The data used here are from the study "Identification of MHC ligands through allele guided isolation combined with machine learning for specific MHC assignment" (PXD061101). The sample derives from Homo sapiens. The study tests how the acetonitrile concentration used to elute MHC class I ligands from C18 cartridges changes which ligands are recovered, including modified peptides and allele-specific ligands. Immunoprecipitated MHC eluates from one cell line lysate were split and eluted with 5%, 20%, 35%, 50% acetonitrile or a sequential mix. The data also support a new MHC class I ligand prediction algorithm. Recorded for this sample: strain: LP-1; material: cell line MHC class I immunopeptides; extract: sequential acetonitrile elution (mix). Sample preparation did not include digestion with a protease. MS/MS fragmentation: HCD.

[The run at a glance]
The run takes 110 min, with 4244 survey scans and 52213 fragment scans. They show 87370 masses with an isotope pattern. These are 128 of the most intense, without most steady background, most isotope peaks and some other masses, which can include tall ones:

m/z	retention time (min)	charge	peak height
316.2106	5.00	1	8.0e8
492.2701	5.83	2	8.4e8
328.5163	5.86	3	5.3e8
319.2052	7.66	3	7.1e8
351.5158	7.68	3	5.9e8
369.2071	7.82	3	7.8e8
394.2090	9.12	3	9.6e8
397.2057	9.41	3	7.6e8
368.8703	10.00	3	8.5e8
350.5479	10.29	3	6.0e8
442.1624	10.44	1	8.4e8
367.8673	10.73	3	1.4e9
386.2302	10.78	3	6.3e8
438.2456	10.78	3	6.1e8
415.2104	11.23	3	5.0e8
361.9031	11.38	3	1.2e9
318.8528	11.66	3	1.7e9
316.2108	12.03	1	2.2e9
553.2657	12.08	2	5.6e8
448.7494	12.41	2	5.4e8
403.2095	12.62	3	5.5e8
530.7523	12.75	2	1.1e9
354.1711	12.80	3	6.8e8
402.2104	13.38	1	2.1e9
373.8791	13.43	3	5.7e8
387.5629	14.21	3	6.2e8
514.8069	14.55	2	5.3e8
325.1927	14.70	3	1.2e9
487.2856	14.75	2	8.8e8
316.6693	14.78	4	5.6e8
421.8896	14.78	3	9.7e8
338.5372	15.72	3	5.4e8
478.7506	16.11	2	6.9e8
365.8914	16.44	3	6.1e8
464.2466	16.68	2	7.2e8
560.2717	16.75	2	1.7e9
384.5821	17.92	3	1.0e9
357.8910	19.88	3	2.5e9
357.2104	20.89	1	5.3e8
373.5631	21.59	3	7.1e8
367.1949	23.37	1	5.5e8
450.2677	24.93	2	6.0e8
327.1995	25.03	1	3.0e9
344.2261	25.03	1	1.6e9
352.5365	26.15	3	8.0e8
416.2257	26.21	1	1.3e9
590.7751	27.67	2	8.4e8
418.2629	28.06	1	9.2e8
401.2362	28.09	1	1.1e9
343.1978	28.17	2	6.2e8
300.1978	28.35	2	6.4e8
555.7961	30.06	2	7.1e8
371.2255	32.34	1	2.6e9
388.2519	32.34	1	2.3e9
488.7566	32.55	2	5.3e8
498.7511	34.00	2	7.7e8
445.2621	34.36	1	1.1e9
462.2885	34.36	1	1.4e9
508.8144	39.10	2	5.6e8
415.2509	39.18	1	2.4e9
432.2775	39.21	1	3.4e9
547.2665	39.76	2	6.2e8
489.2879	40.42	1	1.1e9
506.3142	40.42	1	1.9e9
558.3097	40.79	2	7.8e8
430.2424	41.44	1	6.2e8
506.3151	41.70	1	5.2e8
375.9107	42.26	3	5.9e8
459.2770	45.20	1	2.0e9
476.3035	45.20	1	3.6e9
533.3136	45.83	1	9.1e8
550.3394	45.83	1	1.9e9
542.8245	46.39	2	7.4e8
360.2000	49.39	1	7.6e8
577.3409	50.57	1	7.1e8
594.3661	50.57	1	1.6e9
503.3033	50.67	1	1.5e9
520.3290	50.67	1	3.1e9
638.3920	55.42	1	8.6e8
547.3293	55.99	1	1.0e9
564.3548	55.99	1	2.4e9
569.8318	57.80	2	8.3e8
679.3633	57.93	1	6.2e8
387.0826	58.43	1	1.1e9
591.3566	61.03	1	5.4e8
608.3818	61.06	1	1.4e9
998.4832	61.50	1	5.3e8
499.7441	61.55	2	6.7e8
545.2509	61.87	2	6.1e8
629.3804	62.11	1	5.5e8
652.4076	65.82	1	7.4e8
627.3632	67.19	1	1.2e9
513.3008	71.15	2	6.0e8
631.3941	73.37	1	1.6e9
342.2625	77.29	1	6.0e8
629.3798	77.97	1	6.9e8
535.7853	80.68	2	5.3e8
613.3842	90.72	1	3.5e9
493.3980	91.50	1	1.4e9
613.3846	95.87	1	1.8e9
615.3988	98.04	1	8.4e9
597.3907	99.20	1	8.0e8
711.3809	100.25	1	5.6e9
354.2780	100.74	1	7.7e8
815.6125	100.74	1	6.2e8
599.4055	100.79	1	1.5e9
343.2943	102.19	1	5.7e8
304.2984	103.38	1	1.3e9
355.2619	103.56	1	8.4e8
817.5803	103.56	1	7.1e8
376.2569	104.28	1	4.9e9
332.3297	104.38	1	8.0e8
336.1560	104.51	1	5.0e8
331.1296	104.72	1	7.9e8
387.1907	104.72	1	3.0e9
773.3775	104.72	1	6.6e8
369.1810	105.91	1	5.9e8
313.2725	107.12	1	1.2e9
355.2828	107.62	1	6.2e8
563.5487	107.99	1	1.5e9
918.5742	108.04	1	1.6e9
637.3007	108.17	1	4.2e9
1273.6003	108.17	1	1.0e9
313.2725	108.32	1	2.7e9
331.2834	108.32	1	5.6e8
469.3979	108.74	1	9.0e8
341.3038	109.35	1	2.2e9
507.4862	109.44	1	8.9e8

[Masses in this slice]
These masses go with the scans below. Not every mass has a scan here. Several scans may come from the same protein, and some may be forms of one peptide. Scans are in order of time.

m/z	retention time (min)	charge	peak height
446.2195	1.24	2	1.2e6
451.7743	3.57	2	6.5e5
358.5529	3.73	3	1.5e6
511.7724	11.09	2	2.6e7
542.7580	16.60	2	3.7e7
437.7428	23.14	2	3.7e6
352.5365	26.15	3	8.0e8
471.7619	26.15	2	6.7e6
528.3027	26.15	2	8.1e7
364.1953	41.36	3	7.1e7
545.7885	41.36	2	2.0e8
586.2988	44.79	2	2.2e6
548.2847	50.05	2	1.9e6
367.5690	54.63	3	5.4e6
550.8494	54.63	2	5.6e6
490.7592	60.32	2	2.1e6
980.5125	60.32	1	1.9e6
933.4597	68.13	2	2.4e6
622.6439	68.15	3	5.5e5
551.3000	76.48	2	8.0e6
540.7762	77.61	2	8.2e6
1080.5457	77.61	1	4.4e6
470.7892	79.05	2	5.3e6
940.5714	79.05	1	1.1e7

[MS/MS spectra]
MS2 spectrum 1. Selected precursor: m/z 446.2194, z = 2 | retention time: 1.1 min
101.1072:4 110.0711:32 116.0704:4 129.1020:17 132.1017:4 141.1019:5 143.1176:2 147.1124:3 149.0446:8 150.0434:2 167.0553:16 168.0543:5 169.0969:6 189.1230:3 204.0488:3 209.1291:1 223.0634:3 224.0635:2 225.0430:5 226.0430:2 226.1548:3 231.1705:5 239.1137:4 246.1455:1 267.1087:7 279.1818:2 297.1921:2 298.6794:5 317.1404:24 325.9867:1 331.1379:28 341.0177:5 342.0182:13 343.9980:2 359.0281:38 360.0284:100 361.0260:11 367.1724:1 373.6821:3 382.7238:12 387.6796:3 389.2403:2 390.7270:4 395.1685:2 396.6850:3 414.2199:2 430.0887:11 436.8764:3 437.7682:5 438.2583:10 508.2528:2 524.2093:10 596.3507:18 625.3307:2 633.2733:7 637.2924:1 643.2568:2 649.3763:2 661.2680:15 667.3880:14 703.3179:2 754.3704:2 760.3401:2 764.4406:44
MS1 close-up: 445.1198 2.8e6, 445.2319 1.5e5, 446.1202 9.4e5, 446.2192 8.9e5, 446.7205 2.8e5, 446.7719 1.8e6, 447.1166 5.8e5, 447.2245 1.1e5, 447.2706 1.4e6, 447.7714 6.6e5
Ranking:
1) HEAEGHIV (prob. 0.99)
Fragment assignments:
* 110.07 = immonium H
* 331.14 = b6++
* 661.27 = b6
* 524.21 = b5
* 267.11 = b2
* 633.27 = a6
* 231.17 = y2
* 239.11 = a2
* 387.68 = b7++
* 625.33 = y6
* 754.37 = y7
* 643.26 = b6-H2O

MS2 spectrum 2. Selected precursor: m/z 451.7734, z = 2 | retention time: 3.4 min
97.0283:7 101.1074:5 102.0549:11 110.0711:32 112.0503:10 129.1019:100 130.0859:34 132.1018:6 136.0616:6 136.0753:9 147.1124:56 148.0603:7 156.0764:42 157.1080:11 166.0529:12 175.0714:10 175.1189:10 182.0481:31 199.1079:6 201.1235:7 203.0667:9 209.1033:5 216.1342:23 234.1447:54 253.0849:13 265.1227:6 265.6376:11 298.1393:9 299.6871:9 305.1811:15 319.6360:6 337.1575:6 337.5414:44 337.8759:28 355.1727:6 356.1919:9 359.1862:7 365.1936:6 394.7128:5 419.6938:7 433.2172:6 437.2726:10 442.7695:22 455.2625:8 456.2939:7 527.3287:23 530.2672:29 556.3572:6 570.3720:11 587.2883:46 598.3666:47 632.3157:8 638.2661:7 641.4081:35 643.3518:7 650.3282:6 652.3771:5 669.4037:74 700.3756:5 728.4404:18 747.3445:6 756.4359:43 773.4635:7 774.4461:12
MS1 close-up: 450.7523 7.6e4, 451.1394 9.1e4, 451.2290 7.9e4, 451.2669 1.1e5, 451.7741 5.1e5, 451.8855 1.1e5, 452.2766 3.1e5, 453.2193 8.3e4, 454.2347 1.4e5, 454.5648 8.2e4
Ranking:
1) RISVAAASK (prob. 0.99)
Fragment assignments:
* 129.10 = y1-H2O
* 669.40 = b7
* 147.11 = y1
* 234.14 = y2
* 598.37 = b6
* 756.44 = b8
* 641.41 = a7
* 130.09 = y1-NH3
* 527.33 = b5
* 216.13 = y2-H2O
* 442.77 = p-H2O++
* 728.44 = a8
* 305.18 = y3
* 570.37 = a6
* 299.69 = b6++
* 456.29 = b4
* 101.11 = immonium K
* 652.38 = b7-NH3

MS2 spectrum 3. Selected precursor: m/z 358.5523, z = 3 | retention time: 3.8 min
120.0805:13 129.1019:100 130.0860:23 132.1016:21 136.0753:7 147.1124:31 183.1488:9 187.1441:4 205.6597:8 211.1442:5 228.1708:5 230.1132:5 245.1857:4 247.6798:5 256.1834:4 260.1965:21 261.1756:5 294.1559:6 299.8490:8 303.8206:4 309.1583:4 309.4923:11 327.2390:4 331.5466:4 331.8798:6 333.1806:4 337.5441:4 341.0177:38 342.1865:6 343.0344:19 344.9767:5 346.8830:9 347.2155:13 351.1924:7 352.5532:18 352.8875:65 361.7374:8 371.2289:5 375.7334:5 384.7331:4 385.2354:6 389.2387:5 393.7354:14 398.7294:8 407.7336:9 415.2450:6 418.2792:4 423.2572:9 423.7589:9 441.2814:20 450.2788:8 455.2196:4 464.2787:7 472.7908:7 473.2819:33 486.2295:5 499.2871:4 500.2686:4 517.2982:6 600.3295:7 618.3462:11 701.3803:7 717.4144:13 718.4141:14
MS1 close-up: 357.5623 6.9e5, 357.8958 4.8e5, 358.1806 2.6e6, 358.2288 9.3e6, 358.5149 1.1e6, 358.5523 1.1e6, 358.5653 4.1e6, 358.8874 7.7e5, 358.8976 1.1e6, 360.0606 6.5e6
Ranking: none found

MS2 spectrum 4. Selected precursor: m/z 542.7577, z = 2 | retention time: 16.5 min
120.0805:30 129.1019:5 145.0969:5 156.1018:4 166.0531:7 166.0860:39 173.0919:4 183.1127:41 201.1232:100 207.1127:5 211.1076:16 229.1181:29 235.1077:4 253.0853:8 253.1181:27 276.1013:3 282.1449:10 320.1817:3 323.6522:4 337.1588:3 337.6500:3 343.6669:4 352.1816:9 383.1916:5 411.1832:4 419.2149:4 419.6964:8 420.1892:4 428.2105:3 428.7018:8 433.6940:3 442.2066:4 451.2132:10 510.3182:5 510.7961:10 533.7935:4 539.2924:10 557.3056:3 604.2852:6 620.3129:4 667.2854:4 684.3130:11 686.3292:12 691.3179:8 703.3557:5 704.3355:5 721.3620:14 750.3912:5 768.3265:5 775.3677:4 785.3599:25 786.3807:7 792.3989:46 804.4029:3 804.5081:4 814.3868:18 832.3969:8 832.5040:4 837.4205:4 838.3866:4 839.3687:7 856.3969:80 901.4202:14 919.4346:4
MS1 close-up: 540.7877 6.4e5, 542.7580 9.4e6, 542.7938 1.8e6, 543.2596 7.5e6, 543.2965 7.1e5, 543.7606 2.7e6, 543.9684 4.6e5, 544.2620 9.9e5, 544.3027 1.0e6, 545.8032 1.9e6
Ranking:
1) EVATRM[Oxidation]QSF (prob. 0.99)
Fragment assignments:
* 201.12 = a2
* 856.40 = y7
* 792.40 = y7-CH4SO
* 166.09 = y1
* 120.08 = immonium F
* 229.12 = b2
* 253.12 = y2
* 785.36 = y6
* 814.39 = b7-H2O
* 211.11 = b2-H2O
* 721.36 = y6-CH4SO
* 901.42 = b8-H2O
* 686.33 = b6-H2O
* 684.31 = y5
* 451.21 = b8-H2O++
* 539.29 = b5-H2O
* 282.14 = b3-H2O
* 832.40 = b7
* 428.70 = y7++
* 419.70 = y7-H2O++
* 839.37 = y7-NH3
* 768.33 = y6-NH3
* 383.19 = b4-H2O
* 145.10 = internal AT-CO
* 704.34 = b6
* 919.43 = b8
* 838.39 = y7-H2O
* 620.31 = y5-CH4SO
* 173.09 = internal AT
* 667.29 = y5-NH3
* 343.67 = b6-H2O++
* 420.19 = y7-NH3++
* 235.11 = y2-H2O
* 557.31 = b5
* 804.40 = a7
* 276.10 = internal M[Oxidation]Q

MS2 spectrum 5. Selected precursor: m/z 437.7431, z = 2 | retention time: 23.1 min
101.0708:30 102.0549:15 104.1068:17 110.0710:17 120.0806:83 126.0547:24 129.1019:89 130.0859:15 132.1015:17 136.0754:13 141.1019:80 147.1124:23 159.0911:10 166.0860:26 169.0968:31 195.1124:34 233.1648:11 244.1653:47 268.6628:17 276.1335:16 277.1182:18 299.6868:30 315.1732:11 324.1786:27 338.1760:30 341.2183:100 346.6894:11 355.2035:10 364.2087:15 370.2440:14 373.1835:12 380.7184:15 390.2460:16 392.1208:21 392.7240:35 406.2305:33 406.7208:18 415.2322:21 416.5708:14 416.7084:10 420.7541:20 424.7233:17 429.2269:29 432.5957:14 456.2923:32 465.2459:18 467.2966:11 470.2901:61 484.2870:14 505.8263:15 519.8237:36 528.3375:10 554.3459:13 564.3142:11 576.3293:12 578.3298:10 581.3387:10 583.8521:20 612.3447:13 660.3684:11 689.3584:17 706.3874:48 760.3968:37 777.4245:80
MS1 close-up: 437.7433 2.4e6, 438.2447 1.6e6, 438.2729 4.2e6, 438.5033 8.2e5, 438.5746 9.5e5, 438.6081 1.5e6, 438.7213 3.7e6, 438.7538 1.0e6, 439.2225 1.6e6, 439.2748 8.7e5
Ranking:
1) PAGKLNQF (prob. 0.98)
Fragment assignments:
* 120.08 = immonium F
* 777.42 = y7
* 141.10 = a2
* 706.39 = y6
* 760.40 = y7-NH3
* 169.10 = b2
* 101.07 = immonium Q
* 429.23 = p-NH3++
* 166.09 = y1
* 277.12 = y2-NH3
* 689.36 = y6-NH3
* 276.13 = y2-H2O
* 484.29 = internal KLNQ
* 370.24 = internal AGKL
* 467.30 = b5
* 346.69 = b7-NH3++
* 564.31 = b6-NH3
* 581.34 = b6
* 355.20 = b7++

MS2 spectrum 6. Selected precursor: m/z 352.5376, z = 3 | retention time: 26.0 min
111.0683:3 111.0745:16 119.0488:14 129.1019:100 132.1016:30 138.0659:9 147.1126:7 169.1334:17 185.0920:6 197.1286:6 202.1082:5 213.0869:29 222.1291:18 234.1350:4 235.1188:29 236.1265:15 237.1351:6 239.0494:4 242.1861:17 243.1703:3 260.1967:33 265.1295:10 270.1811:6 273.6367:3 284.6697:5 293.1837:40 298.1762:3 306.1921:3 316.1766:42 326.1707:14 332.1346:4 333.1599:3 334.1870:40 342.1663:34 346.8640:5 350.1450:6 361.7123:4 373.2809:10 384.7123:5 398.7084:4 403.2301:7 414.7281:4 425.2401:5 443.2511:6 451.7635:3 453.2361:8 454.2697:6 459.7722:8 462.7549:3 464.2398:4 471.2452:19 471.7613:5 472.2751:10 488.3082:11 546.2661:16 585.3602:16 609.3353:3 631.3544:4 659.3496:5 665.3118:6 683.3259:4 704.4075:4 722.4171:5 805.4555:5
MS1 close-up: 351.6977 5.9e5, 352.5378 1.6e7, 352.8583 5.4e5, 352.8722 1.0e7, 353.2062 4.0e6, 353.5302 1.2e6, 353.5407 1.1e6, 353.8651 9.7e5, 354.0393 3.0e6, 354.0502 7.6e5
Ranking:
1) HPVHPDIKL (prob. 0.99)
Fragment assignments:
* 316.18 = b3-H2O
* 334.19 = b3
* 293.18 = y5++
* 342.17 = b6++
* 260.20 = y2
* 132.10 = y1
* 213.09 = internal PD
* 235.12 = b2
* 471.25 = b4
* 169.13 = internal PV-CO
* 242.19 = y2-H2O
* 585.36 = y5
* 546.27 = internal PVHPD
* 236.13 = b4++
* 326.17 = internal PDI
* 488.31 = y4
* 373.28 = y3
* 459.77 = y8++
* 453.24 = b4-H2O
* 443.25 = a4
* 665.31 = b6-H2O
* 197.13 = internal PV
* 237.14 = internal VH
* 185.09 = internal PD-CO
* 350.15 = internal HPD
* 722.42 = y6
* 346.86 = p-NH3+++
* 284.67 = y5-NH3++
* 659.35 = internal PVHPDI
* 683.33 = b6
* 361.71 = y6++
* 398.71 = b7++
* 704.41 = y6-H2O
* 243.17 = y2-NH3
* 462.75 = b8++
* 333.16 = b6-H2O++
* 306.19 = a3

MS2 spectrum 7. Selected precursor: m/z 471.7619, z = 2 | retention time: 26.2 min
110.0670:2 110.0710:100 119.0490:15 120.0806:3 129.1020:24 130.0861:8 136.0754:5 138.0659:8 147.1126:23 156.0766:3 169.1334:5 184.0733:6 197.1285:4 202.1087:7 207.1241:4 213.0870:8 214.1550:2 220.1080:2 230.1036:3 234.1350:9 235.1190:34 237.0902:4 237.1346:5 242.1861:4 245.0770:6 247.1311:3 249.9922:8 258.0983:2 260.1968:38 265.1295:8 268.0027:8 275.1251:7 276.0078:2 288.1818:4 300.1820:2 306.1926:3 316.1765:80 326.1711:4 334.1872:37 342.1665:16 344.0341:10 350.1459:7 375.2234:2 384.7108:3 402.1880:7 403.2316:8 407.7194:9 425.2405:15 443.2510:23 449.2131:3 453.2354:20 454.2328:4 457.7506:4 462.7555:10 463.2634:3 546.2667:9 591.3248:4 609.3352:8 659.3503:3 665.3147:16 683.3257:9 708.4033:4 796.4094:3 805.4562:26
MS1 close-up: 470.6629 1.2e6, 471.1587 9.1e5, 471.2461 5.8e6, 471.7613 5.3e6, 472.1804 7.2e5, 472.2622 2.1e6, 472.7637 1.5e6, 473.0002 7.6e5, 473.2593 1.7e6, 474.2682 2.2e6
Relative to scan 6, this peptide measures about 113.08 Da lighter. Recurring here: scan 6's b2, b3, b6 and b6++. Moved by the same mass, divided by the ion's charge: that scan's y2 to 147.11 (y1 here), y3 to 260.20 (y2 here), y4 to 375.22 (y3 here), y6 to 609.34 (y5 here), y8++ to 403.23 (y7++ here).
Ranking:
1) HPVHPDIK (prob. 0.99)
Fragment assignments:
* 110.07 = immonium H
* 316.18 = b3-H2O
* 260.20 = y2
* 334.19 = b3
* 235.12 = b2
* 805.46 = y7
* 129.10 = y1-H2O
* 147.11 = y1
* 453.24 = b4-H2O
* 665.31 = b6-H2O
* 342.17 = b6++
* 462.76 = p-H2O++
* 546.27 = internal PVHPD
* 683.33 = b6
* 130.09 = y1-NH3
* 213.09 = internal PD
* 403.23 = y7++
* 609.34 = y5
* 350.15 = internal HPD
* 237.13 = internal VH
* 169.13 = internal PV-CO
* 326.17 = internal PDI
* 708.40 = y6
* 591.32 = y5-H2O
* 242.19 = y2-H2O
* 207.12 = a2
* 197.13 = internal PV
* 659.35 = internal PVHPDI
* 306.19 = a3
* 449.21 = internal VHPD
* 796.41 = b7
* 375.22 = y3

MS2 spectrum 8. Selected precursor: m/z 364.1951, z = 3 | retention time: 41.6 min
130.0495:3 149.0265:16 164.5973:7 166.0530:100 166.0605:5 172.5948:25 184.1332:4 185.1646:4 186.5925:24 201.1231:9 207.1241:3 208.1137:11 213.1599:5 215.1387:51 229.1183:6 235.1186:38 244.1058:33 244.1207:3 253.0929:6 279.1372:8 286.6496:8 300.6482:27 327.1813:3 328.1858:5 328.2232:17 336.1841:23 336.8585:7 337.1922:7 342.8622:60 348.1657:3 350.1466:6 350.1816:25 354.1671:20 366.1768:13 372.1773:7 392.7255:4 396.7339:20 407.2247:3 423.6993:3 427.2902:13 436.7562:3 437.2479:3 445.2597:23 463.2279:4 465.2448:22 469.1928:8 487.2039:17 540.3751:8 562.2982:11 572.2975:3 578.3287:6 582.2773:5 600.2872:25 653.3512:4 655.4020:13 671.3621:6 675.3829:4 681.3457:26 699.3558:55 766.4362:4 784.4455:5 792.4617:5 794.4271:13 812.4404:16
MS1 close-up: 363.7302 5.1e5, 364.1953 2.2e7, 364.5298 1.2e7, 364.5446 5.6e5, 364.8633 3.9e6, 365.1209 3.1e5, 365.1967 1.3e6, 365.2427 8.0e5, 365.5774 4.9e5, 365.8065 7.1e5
Ranking:
1) HPHDLVILM[Oxidation] (prob. 0.99)
Fragment assignments:
* 166.05 = y1
* 342.86 = p-CH4SO+++
* 699.36 = b6
* 215.14 = y2-CH4SO
* 235.12 = b2
* 244.11 = b4++
* 300.65 = b5++
* 681.35 = b6-H2O
* 600.29 = b5
* 350.18 = b6++
* 186.59 = b3++
* 465.24 = internal HDLV
* 354.17 = b3-H2O
* 487.20 = b4
* 328.22 = y3-CH4SO
* 812.44 = b7
* 366.18 = internal HDL
* 427.29 = y4-CH4SO
* 655.40 = y6-CH4SO
* 794.43 = b7-H2O
* 562.30 = internal PHDLV
* 201.12 = internal DL-CO
* 279.14 = y2
* 540.38 = y5-CH4SO
* 469.19 = b4-H2O
* 372.18 = b3
* 671.36 = a6
* 253.09 = internal HD
* 229.12 = internal DL
* 350.15 = internal PHD
* 213.16 = internal LV
* 582.28 = b5-H2O
* 784.45 = a7
* 328.19 = internal DLV
* 792.46 = y7-CH4SO
* 185.16 = internal LV-CO
* 463.23 = internal PHDL
* 675.38 = internal PHDLVI
* 207.12 = a2
* 572.30 = a5

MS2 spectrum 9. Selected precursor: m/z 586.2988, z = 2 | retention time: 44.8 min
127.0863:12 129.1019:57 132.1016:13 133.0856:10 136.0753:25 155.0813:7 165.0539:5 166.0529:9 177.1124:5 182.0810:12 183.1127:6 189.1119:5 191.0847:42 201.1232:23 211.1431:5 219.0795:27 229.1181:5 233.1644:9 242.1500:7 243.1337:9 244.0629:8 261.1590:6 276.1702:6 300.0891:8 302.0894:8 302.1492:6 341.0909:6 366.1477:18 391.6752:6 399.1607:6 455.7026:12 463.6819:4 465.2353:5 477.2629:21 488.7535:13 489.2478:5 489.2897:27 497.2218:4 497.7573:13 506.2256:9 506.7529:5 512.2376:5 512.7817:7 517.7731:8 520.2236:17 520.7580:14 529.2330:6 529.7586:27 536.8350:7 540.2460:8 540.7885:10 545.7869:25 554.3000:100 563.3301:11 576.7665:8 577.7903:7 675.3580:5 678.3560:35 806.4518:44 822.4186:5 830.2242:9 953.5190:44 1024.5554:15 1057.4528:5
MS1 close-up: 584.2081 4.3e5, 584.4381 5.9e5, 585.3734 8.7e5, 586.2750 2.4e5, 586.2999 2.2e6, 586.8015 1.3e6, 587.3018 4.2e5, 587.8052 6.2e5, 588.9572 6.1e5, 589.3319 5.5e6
Ranking:
1) M[Oxidation]AFKDRFQL (prob. 0.99)
Fragment assignments:
* 554.30 = p-CH4SO++
* 953.52 = y7
* 806.45 = y6
* 191.08 = a2
* 678.36 = y5
* 219.08 = b2
* 477.26 = y7++
* 366.15 = b3
* 1024.56 = y8
* 132.10 = y1
* 563.33 = y4
* 243.13 = y2-NH3
* 242.15 = y2-H2O
* 155.08 = b2-CH4SO
* 577.79 = p-NH3++
* 512.78 = y8++
* 302.15 = b3-CH4SO
* 512.24 = b8-NH3++

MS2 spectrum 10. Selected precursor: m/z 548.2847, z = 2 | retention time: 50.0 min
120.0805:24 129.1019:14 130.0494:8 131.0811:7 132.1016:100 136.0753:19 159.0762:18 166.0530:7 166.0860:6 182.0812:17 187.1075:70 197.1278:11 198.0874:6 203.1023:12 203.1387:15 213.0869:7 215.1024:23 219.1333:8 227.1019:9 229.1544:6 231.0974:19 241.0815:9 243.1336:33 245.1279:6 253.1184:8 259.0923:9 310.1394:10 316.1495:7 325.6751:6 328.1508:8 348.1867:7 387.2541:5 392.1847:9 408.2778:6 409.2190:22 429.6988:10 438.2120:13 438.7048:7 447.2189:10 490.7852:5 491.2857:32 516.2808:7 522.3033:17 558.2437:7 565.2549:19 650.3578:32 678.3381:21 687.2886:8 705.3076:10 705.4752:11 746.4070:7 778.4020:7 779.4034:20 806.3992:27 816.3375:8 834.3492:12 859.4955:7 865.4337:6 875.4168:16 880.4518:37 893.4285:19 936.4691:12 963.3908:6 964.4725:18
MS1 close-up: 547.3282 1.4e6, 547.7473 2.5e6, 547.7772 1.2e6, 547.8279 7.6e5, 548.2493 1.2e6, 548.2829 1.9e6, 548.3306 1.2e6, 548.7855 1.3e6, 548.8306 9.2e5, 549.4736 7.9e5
Ranking:
1) MRYNLQSAL (prob. 0.99)
Fragment assignments:
* 132.10 = y1
* 806.40 = b6
* 678.34 = b5
* 893.43 = b7
* 136.08 = immonium Y
* 565.25 = b4
* 964.47 = b8
* 875.42 = b7-H2O
* 203.14 = y2
* 438.21 = b7-H2O++
* 936.47 = a8
* 447.22 = b7++
* 778.40 = a6
* 438.70 = b7-NH3++
* 865.43 = a7
Probable second peptide in the scan: DVTEQISRF/2 at m/z 547.78, with y1 166.09, b2 215.10, b3 316.15, y3 409.22, y4 522.30, y5 650.36, y6 779.40, y7 880.45

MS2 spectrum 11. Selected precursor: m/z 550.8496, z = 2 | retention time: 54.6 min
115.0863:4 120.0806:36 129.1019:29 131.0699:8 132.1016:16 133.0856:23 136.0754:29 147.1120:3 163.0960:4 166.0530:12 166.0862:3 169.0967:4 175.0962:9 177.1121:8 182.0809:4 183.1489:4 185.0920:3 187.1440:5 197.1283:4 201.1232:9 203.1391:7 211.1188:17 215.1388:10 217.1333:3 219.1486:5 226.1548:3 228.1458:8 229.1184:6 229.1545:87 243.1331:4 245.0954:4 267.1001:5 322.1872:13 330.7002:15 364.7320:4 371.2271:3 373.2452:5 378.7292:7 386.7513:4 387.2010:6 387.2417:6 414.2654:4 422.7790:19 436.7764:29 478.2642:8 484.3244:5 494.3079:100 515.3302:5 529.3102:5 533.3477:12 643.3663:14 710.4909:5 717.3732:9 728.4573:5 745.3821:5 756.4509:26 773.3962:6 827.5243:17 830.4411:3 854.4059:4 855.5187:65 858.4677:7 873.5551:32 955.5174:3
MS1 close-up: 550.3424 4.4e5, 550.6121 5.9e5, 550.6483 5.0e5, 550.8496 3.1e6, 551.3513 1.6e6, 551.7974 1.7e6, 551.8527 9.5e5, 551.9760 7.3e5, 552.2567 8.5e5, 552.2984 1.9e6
Ranking:
1) ARYIRIVPL (prob. 0.99)
Fragment assignments:
* 229.15 = y2
* 855.52 = b7-NH3
* 873.56 = y7
* 436.78 = b7++
* 136.08 = immonium Y
* 756.45 = b6-NH3
* 211.12 = b2-NH3
* 132.10 = y1
* 330.70 = b5++
* 643.37 = b5-NH3
* 322.19 = b5-NH3++
* 228.15 = b2
* 378.73 = b6-NH3++
* 387.24 = b6++
* 710.49 = y6
* 515.33 = y8++
* 197.13 = internal VP

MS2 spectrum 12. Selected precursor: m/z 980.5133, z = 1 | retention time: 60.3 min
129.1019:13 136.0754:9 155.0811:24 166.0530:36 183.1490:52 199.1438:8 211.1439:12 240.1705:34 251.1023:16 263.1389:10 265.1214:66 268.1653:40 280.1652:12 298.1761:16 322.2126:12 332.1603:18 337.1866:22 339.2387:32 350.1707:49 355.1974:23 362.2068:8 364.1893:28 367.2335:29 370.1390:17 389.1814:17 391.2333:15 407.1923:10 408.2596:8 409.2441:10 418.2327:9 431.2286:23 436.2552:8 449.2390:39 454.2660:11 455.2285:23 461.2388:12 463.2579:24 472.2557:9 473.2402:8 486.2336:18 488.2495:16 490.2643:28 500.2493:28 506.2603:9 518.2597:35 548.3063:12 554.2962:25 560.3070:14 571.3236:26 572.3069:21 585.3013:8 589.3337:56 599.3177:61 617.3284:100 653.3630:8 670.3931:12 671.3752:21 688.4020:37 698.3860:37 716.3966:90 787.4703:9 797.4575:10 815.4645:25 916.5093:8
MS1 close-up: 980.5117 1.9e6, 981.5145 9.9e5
Ranking:
1) GPISYVVVM[Oxidation] (prob. 0.99)
Fragment assignments:
* 617.33 = b6
* 716.40 = b7
* 265.12 = y2
* 599.32 = b6-H2O
* 589.33 = a6
* 183.15 = internal PI-CO
* 350.17 = internal SYV
* 268.17 = b3
* 449.24 = internal SYVV
* 688.40 = a7
* 698.39 = b7-H2O
* 166.05 = y1
* 518.26 = b5
* 240.17 = a3
* 500.25 = b5-H2O
* 490.26 = a5
* 364.19 = y3
* 815.46 = b8
* 463.26 = y4
* 155.08 = b2
* 355.20 = b4
* 337.19 = b4-H2O
* 332.16 = internal SYV-H2O
* 251.10 = internal SY
* 298.18 = internal PIS
* 560.31 = internal PISYV
* 280.17 = internal PIS-H2O
* 211.14 = internal PI
* 461.24 = internal PISY
* 263.14 = internal YV
* 797.46 = b8-H2O
* 136.08 = immonium Y
* 787.47 = a8
* 362.21 = internal YVV
* 199.14 = internal VV
* 916.51 = p-CH4SO

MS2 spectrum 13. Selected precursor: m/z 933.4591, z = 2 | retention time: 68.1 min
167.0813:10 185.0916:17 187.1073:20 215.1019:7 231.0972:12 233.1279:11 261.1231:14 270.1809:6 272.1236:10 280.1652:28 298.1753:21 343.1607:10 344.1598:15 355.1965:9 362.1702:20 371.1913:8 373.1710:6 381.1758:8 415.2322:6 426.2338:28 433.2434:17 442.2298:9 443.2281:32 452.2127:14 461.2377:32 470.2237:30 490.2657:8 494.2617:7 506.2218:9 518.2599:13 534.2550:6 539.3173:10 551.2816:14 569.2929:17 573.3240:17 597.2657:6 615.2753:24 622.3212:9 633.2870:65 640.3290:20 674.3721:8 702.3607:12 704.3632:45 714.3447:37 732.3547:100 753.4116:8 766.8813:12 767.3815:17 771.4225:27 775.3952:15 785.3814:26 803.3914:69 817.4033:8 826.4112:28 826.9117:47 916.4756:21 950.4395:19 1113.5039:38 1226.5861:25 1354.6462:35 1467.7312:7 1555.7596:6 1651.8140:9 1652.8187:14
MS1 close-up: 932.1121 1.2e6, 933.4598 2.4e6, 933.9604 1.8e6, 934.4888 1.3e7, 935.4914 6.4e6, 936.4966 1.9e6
Ranking:
1) DVPSIQIYSSRELEET (prob. 0.90)
Fragment assignments:
* 826.91 = y14++ 13C
* 1113.50 = y9
* 1354.65 = y11
* 280.17 = internal PSI-H2O
* 426.23 = internal PSIQ
* 826.41 = y14++
* 1226.59 = y10
* 298.18 = internal PSI
* 916.48 = b8
* 640.33 = b6
* 187.11 = a2
* 950.44 = y8
* 1652.82 = y14 13C
* 231.10 = y2-H2O
* 539.32 = internal PSIQI
* 1651.81 = y14
* 622.32 = b6-H2O
* 381.18 = b4-H2O
* 817.40 = y14-H2O++
* 753.41 = b7
* 1467.73 = y12
* 215.10 = b2
* 494.26 = b5-H2O

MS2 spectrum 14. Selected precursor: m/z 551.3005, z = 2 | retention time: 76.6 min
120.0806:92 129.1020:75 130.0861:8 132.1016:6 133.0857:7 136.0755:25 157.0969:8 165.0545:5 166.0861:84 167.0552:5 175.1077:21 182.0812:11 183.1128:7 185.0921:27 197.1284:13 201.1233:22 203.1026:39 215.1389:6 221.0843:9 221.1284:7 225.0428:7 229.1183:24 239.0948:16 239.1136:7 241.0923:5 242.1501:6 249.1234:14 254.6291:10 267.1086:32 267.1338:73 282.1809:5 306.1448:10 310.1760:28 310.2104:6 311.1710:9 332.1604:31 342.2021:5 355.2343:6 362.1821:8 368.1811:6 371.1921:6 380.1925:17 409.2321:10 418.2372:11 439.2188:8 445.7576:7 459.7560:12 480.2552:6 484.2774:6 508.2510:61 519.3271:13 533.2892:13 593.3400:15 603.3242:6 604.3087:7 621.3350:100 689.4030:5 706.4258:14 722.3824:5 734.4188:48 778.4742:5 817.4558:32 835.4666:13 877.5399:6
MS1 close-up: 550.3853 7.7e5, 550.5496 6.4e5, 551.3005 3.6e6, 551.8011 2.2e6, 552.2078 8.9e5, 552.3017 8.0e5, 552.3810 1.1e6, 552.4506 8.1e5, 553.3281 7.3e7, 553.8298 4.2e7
Ranking:
1) HELQLLTTF (prob. 0.99)
Fragment assignments:
* 621.34 = b5
* 120.08 = immonium F
* 166.09 = y1
* 267.13 = y2
* 508.25 = b4
* 734.42 = b6
* 203.10 = internal TT
* 817.46 = b7-H2O
* 267.11 = b2
* 185.09 = internal TT-H2O
* 175.11 = internal TT-CO
* 380.19 = b3
* 593.34 = a5
* 706.43 = a6
* 249.12 = y2-H2O
* 835.47 = b7
* 197.13 = internal LT-H2O
* 459.76 = b8-H2O++
* 418.24 = b7++
* 409.23 = b7-H2O++
* 254.63 = b4++
* 311.17 = b5++
* 362.18 = b3-H2O
* 239.11 = a2
* 604.31 = b5-NH3
* 368.18 = y3
* 355.23 = internal LQL
* 242.15 = internal LQ
* 215.14 = internal LT
* 484.28 = internal ELQL
* 371.19 = internal ELQ
* 480.26 = a4
* 603.32 = b5-H2O

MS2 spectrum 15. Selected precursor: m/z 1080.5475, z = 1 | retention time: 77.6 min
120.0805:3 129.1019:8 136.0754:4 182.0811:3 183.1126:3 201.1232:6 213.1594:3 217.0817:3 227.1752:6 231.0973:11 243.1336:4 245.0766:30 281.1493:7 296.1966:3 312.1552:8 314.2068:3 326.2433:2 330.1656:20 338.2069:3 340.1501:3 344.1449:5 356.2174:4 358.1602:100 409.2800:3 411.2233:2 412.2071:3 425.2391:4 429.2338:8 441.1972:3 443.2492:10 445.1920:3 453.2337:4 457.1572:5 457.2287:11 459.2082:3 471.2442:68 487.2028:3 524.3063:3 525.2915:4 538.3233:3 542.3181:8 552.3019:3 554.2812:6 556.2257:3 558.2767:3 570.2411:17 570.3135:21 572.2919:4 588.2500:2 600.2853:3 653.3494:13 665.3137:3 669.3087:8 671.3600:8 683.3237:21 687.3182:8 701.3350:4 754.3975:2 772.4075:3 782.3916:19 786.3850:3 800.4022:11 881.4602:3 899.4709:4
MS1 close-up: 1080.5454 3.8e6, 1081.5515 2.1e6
Ranking:
1) DELLVTEVY (prob. 0.99)
Fragment assignments:
* 358.16 = b3
* 471.24 = b4
* 245.08 = b2
* 570.31 = b5
* 330.17 = a3
* 782.39 = b7-H2O
* 653.35 = b6-H2O
* 231.10 = internal TE
* 800.40 = b7
* 443.25 = a4
* 542.32 = a5
* 671.36 = b6
* 429.23 = internal VTEV
* 281.15 = y2
* 201.12 = internal VT
* 227.18 = internal LL
* 453.23 = b4-H2O
* 356.22 = internal ELL
* 243.13 = internal EL
* 136.08 = immonium Y
* 899.47 = b8
* 552.30 = b5-H2O
* 296.20 = internal LVT-H2O
* 881.46 = b8-H2O
* 213.16 = internal LV
* 314.21 = internal LVT
* 183.11 = internal VT-H2O
* 217.08 = a2
* 772.41 = a7
* 338.21 = internal ELL-H2O
* 182.08 = y1
* 326.24 = internal LLV

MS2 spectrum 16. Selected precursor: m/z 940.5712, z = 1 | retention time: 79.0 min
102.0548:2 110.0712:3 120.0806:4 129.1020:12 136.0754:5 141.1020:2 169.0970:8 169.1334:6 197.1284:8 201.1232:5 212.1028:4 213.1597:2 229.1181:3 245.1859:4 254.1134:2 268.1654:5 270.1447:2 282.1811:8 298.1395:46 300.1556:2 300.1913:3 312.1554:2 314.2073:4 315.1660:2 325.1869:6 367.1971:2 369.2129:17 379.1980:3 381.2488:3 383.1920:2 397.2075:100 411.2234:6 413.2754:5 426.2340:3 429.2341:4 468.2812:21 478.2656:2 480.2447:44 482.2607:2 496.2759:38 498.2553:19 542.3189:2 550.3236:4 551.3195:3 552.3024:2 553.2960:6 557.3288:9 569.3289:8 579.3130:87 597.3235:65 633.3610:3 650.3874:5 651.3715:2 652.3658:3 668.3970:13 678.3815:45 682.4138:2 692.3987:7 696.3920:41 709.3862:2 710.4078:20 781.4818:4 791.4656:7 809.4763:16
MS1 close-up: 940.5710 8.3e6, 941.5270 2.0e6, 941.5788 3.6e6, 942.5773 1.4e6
Ranking:
1) VPAEVTVIL (prob. 0.99)
Fragment assignments:
* 397.21 = b4
* 579.31 = b6-H2O
* 597.32 = b6
* 298.14 = internal PAE
* 678.38 = b7-H2O
* 696.39 = b7
* 496.28 = b5
* 468.28 = a5
* 498.26 = internal PAEVT
* 369.21 = a4
* 809.48 = b8
* 668.40 = a7
* 569.33 = a6
* 197.13 = b2
* 169.10 = internal PA
* 282.18 = internal VTV-H2O
* 791.47 = b8-H2O
* 169.13 = a2
* 268.17 = b3
* 201.12 = internal VT
* 413.28 = internal VTVI
* 245.19 = y2
* 314.21 = internal TVI
* 781.48 = a8
* 429.23 = internal EVTV
* 300.19 = internal VTV
* 379.20 = b4-H2O
* 229.12 = internal EV
* 478.27 = b5-H2O
* 300.16 = internal AEV
* 213.16 = internal VI
* 141.10 = internal PA-CO
* 102.05 = immonium E

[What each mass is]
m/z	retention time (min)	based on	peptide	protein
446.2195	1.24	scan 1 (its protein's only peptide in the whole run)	HEAEGHIV	SNRPD3 (rests on one peptide)
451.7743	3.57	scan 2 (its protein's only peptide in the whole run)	RISVAAASK	PSMB5 (rests on one peptide)
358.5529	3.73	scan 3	unknown	-
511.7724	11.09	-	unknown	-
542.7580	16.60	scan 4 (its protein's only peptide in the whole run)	EVATRM[Oxidation]QSF	PHGDH (rests on one peptide)
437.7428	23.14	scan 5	PAGKLNQF	ALG1
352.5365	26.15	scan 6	HPVHPDIKL	PIAS1
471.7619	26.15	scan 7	HPVHPDIK	PIAS1
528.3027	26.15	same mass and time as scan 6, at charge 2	HPVHPDIKL	PIAS1
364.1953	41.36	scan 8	HPHDLVILM[Oxidation]	TTC17
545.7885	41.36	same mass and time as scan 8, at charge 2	HPHDLVILM[Oxidation]	TTC17
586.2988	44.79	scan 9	M[Oxidation]AFKDRFQL	DPYSL2
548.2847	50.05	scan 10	MRYNLQSAL	CNTNAP1
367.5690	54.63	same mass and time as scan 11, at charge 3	ARYIRIVPL	CNTNAP1
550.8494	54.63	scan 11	ARYIRIVPL	CNTNAP1
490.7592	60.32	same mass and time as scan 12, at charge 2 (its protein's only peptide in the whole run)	GPISYVVVM[Oxidation]	HNRNPL (rests on one peptide)
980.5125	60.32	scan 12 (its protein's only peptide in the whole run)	GPISYVVVM[Oxidation]	HNRNPL (rests on one peptide)
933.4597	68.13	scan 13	DVPSIQIYSSRELEET	CLASP2
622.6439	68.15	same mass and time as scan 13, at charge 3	DVPSIQIYSSRELEET	CLASP2
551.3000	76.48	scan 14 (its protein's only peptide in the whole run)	HELQLLTTF	GLB1L2 (rests on one peptide)
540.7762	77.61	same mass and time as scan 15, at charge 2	DELLVTEVY	CEP192
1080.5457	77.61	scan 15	DELLVTEVY	CEP192
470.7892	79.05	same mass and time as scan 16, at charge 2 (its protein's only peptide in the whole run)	VPAEVTVIL	ENOPH1 (rests on one peptide)
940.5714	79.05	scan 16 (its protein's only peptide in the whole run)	VPAEVTVIL	ENOPH1 (rests on one peptide)

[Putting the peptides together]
- Scans 6 and 7: 2 peptides of E3 SUMO-protein ligase PIAS1 (PIAS1, O75925). These scans cover residues 130-138 of its 651 residues.
- Scans 10 and 11: 2 peptides of Contactin-associated protein 1 (CNTNAP1, P78357). These scans cover residues 143-151 and 1009-1017 of its 1384 residues.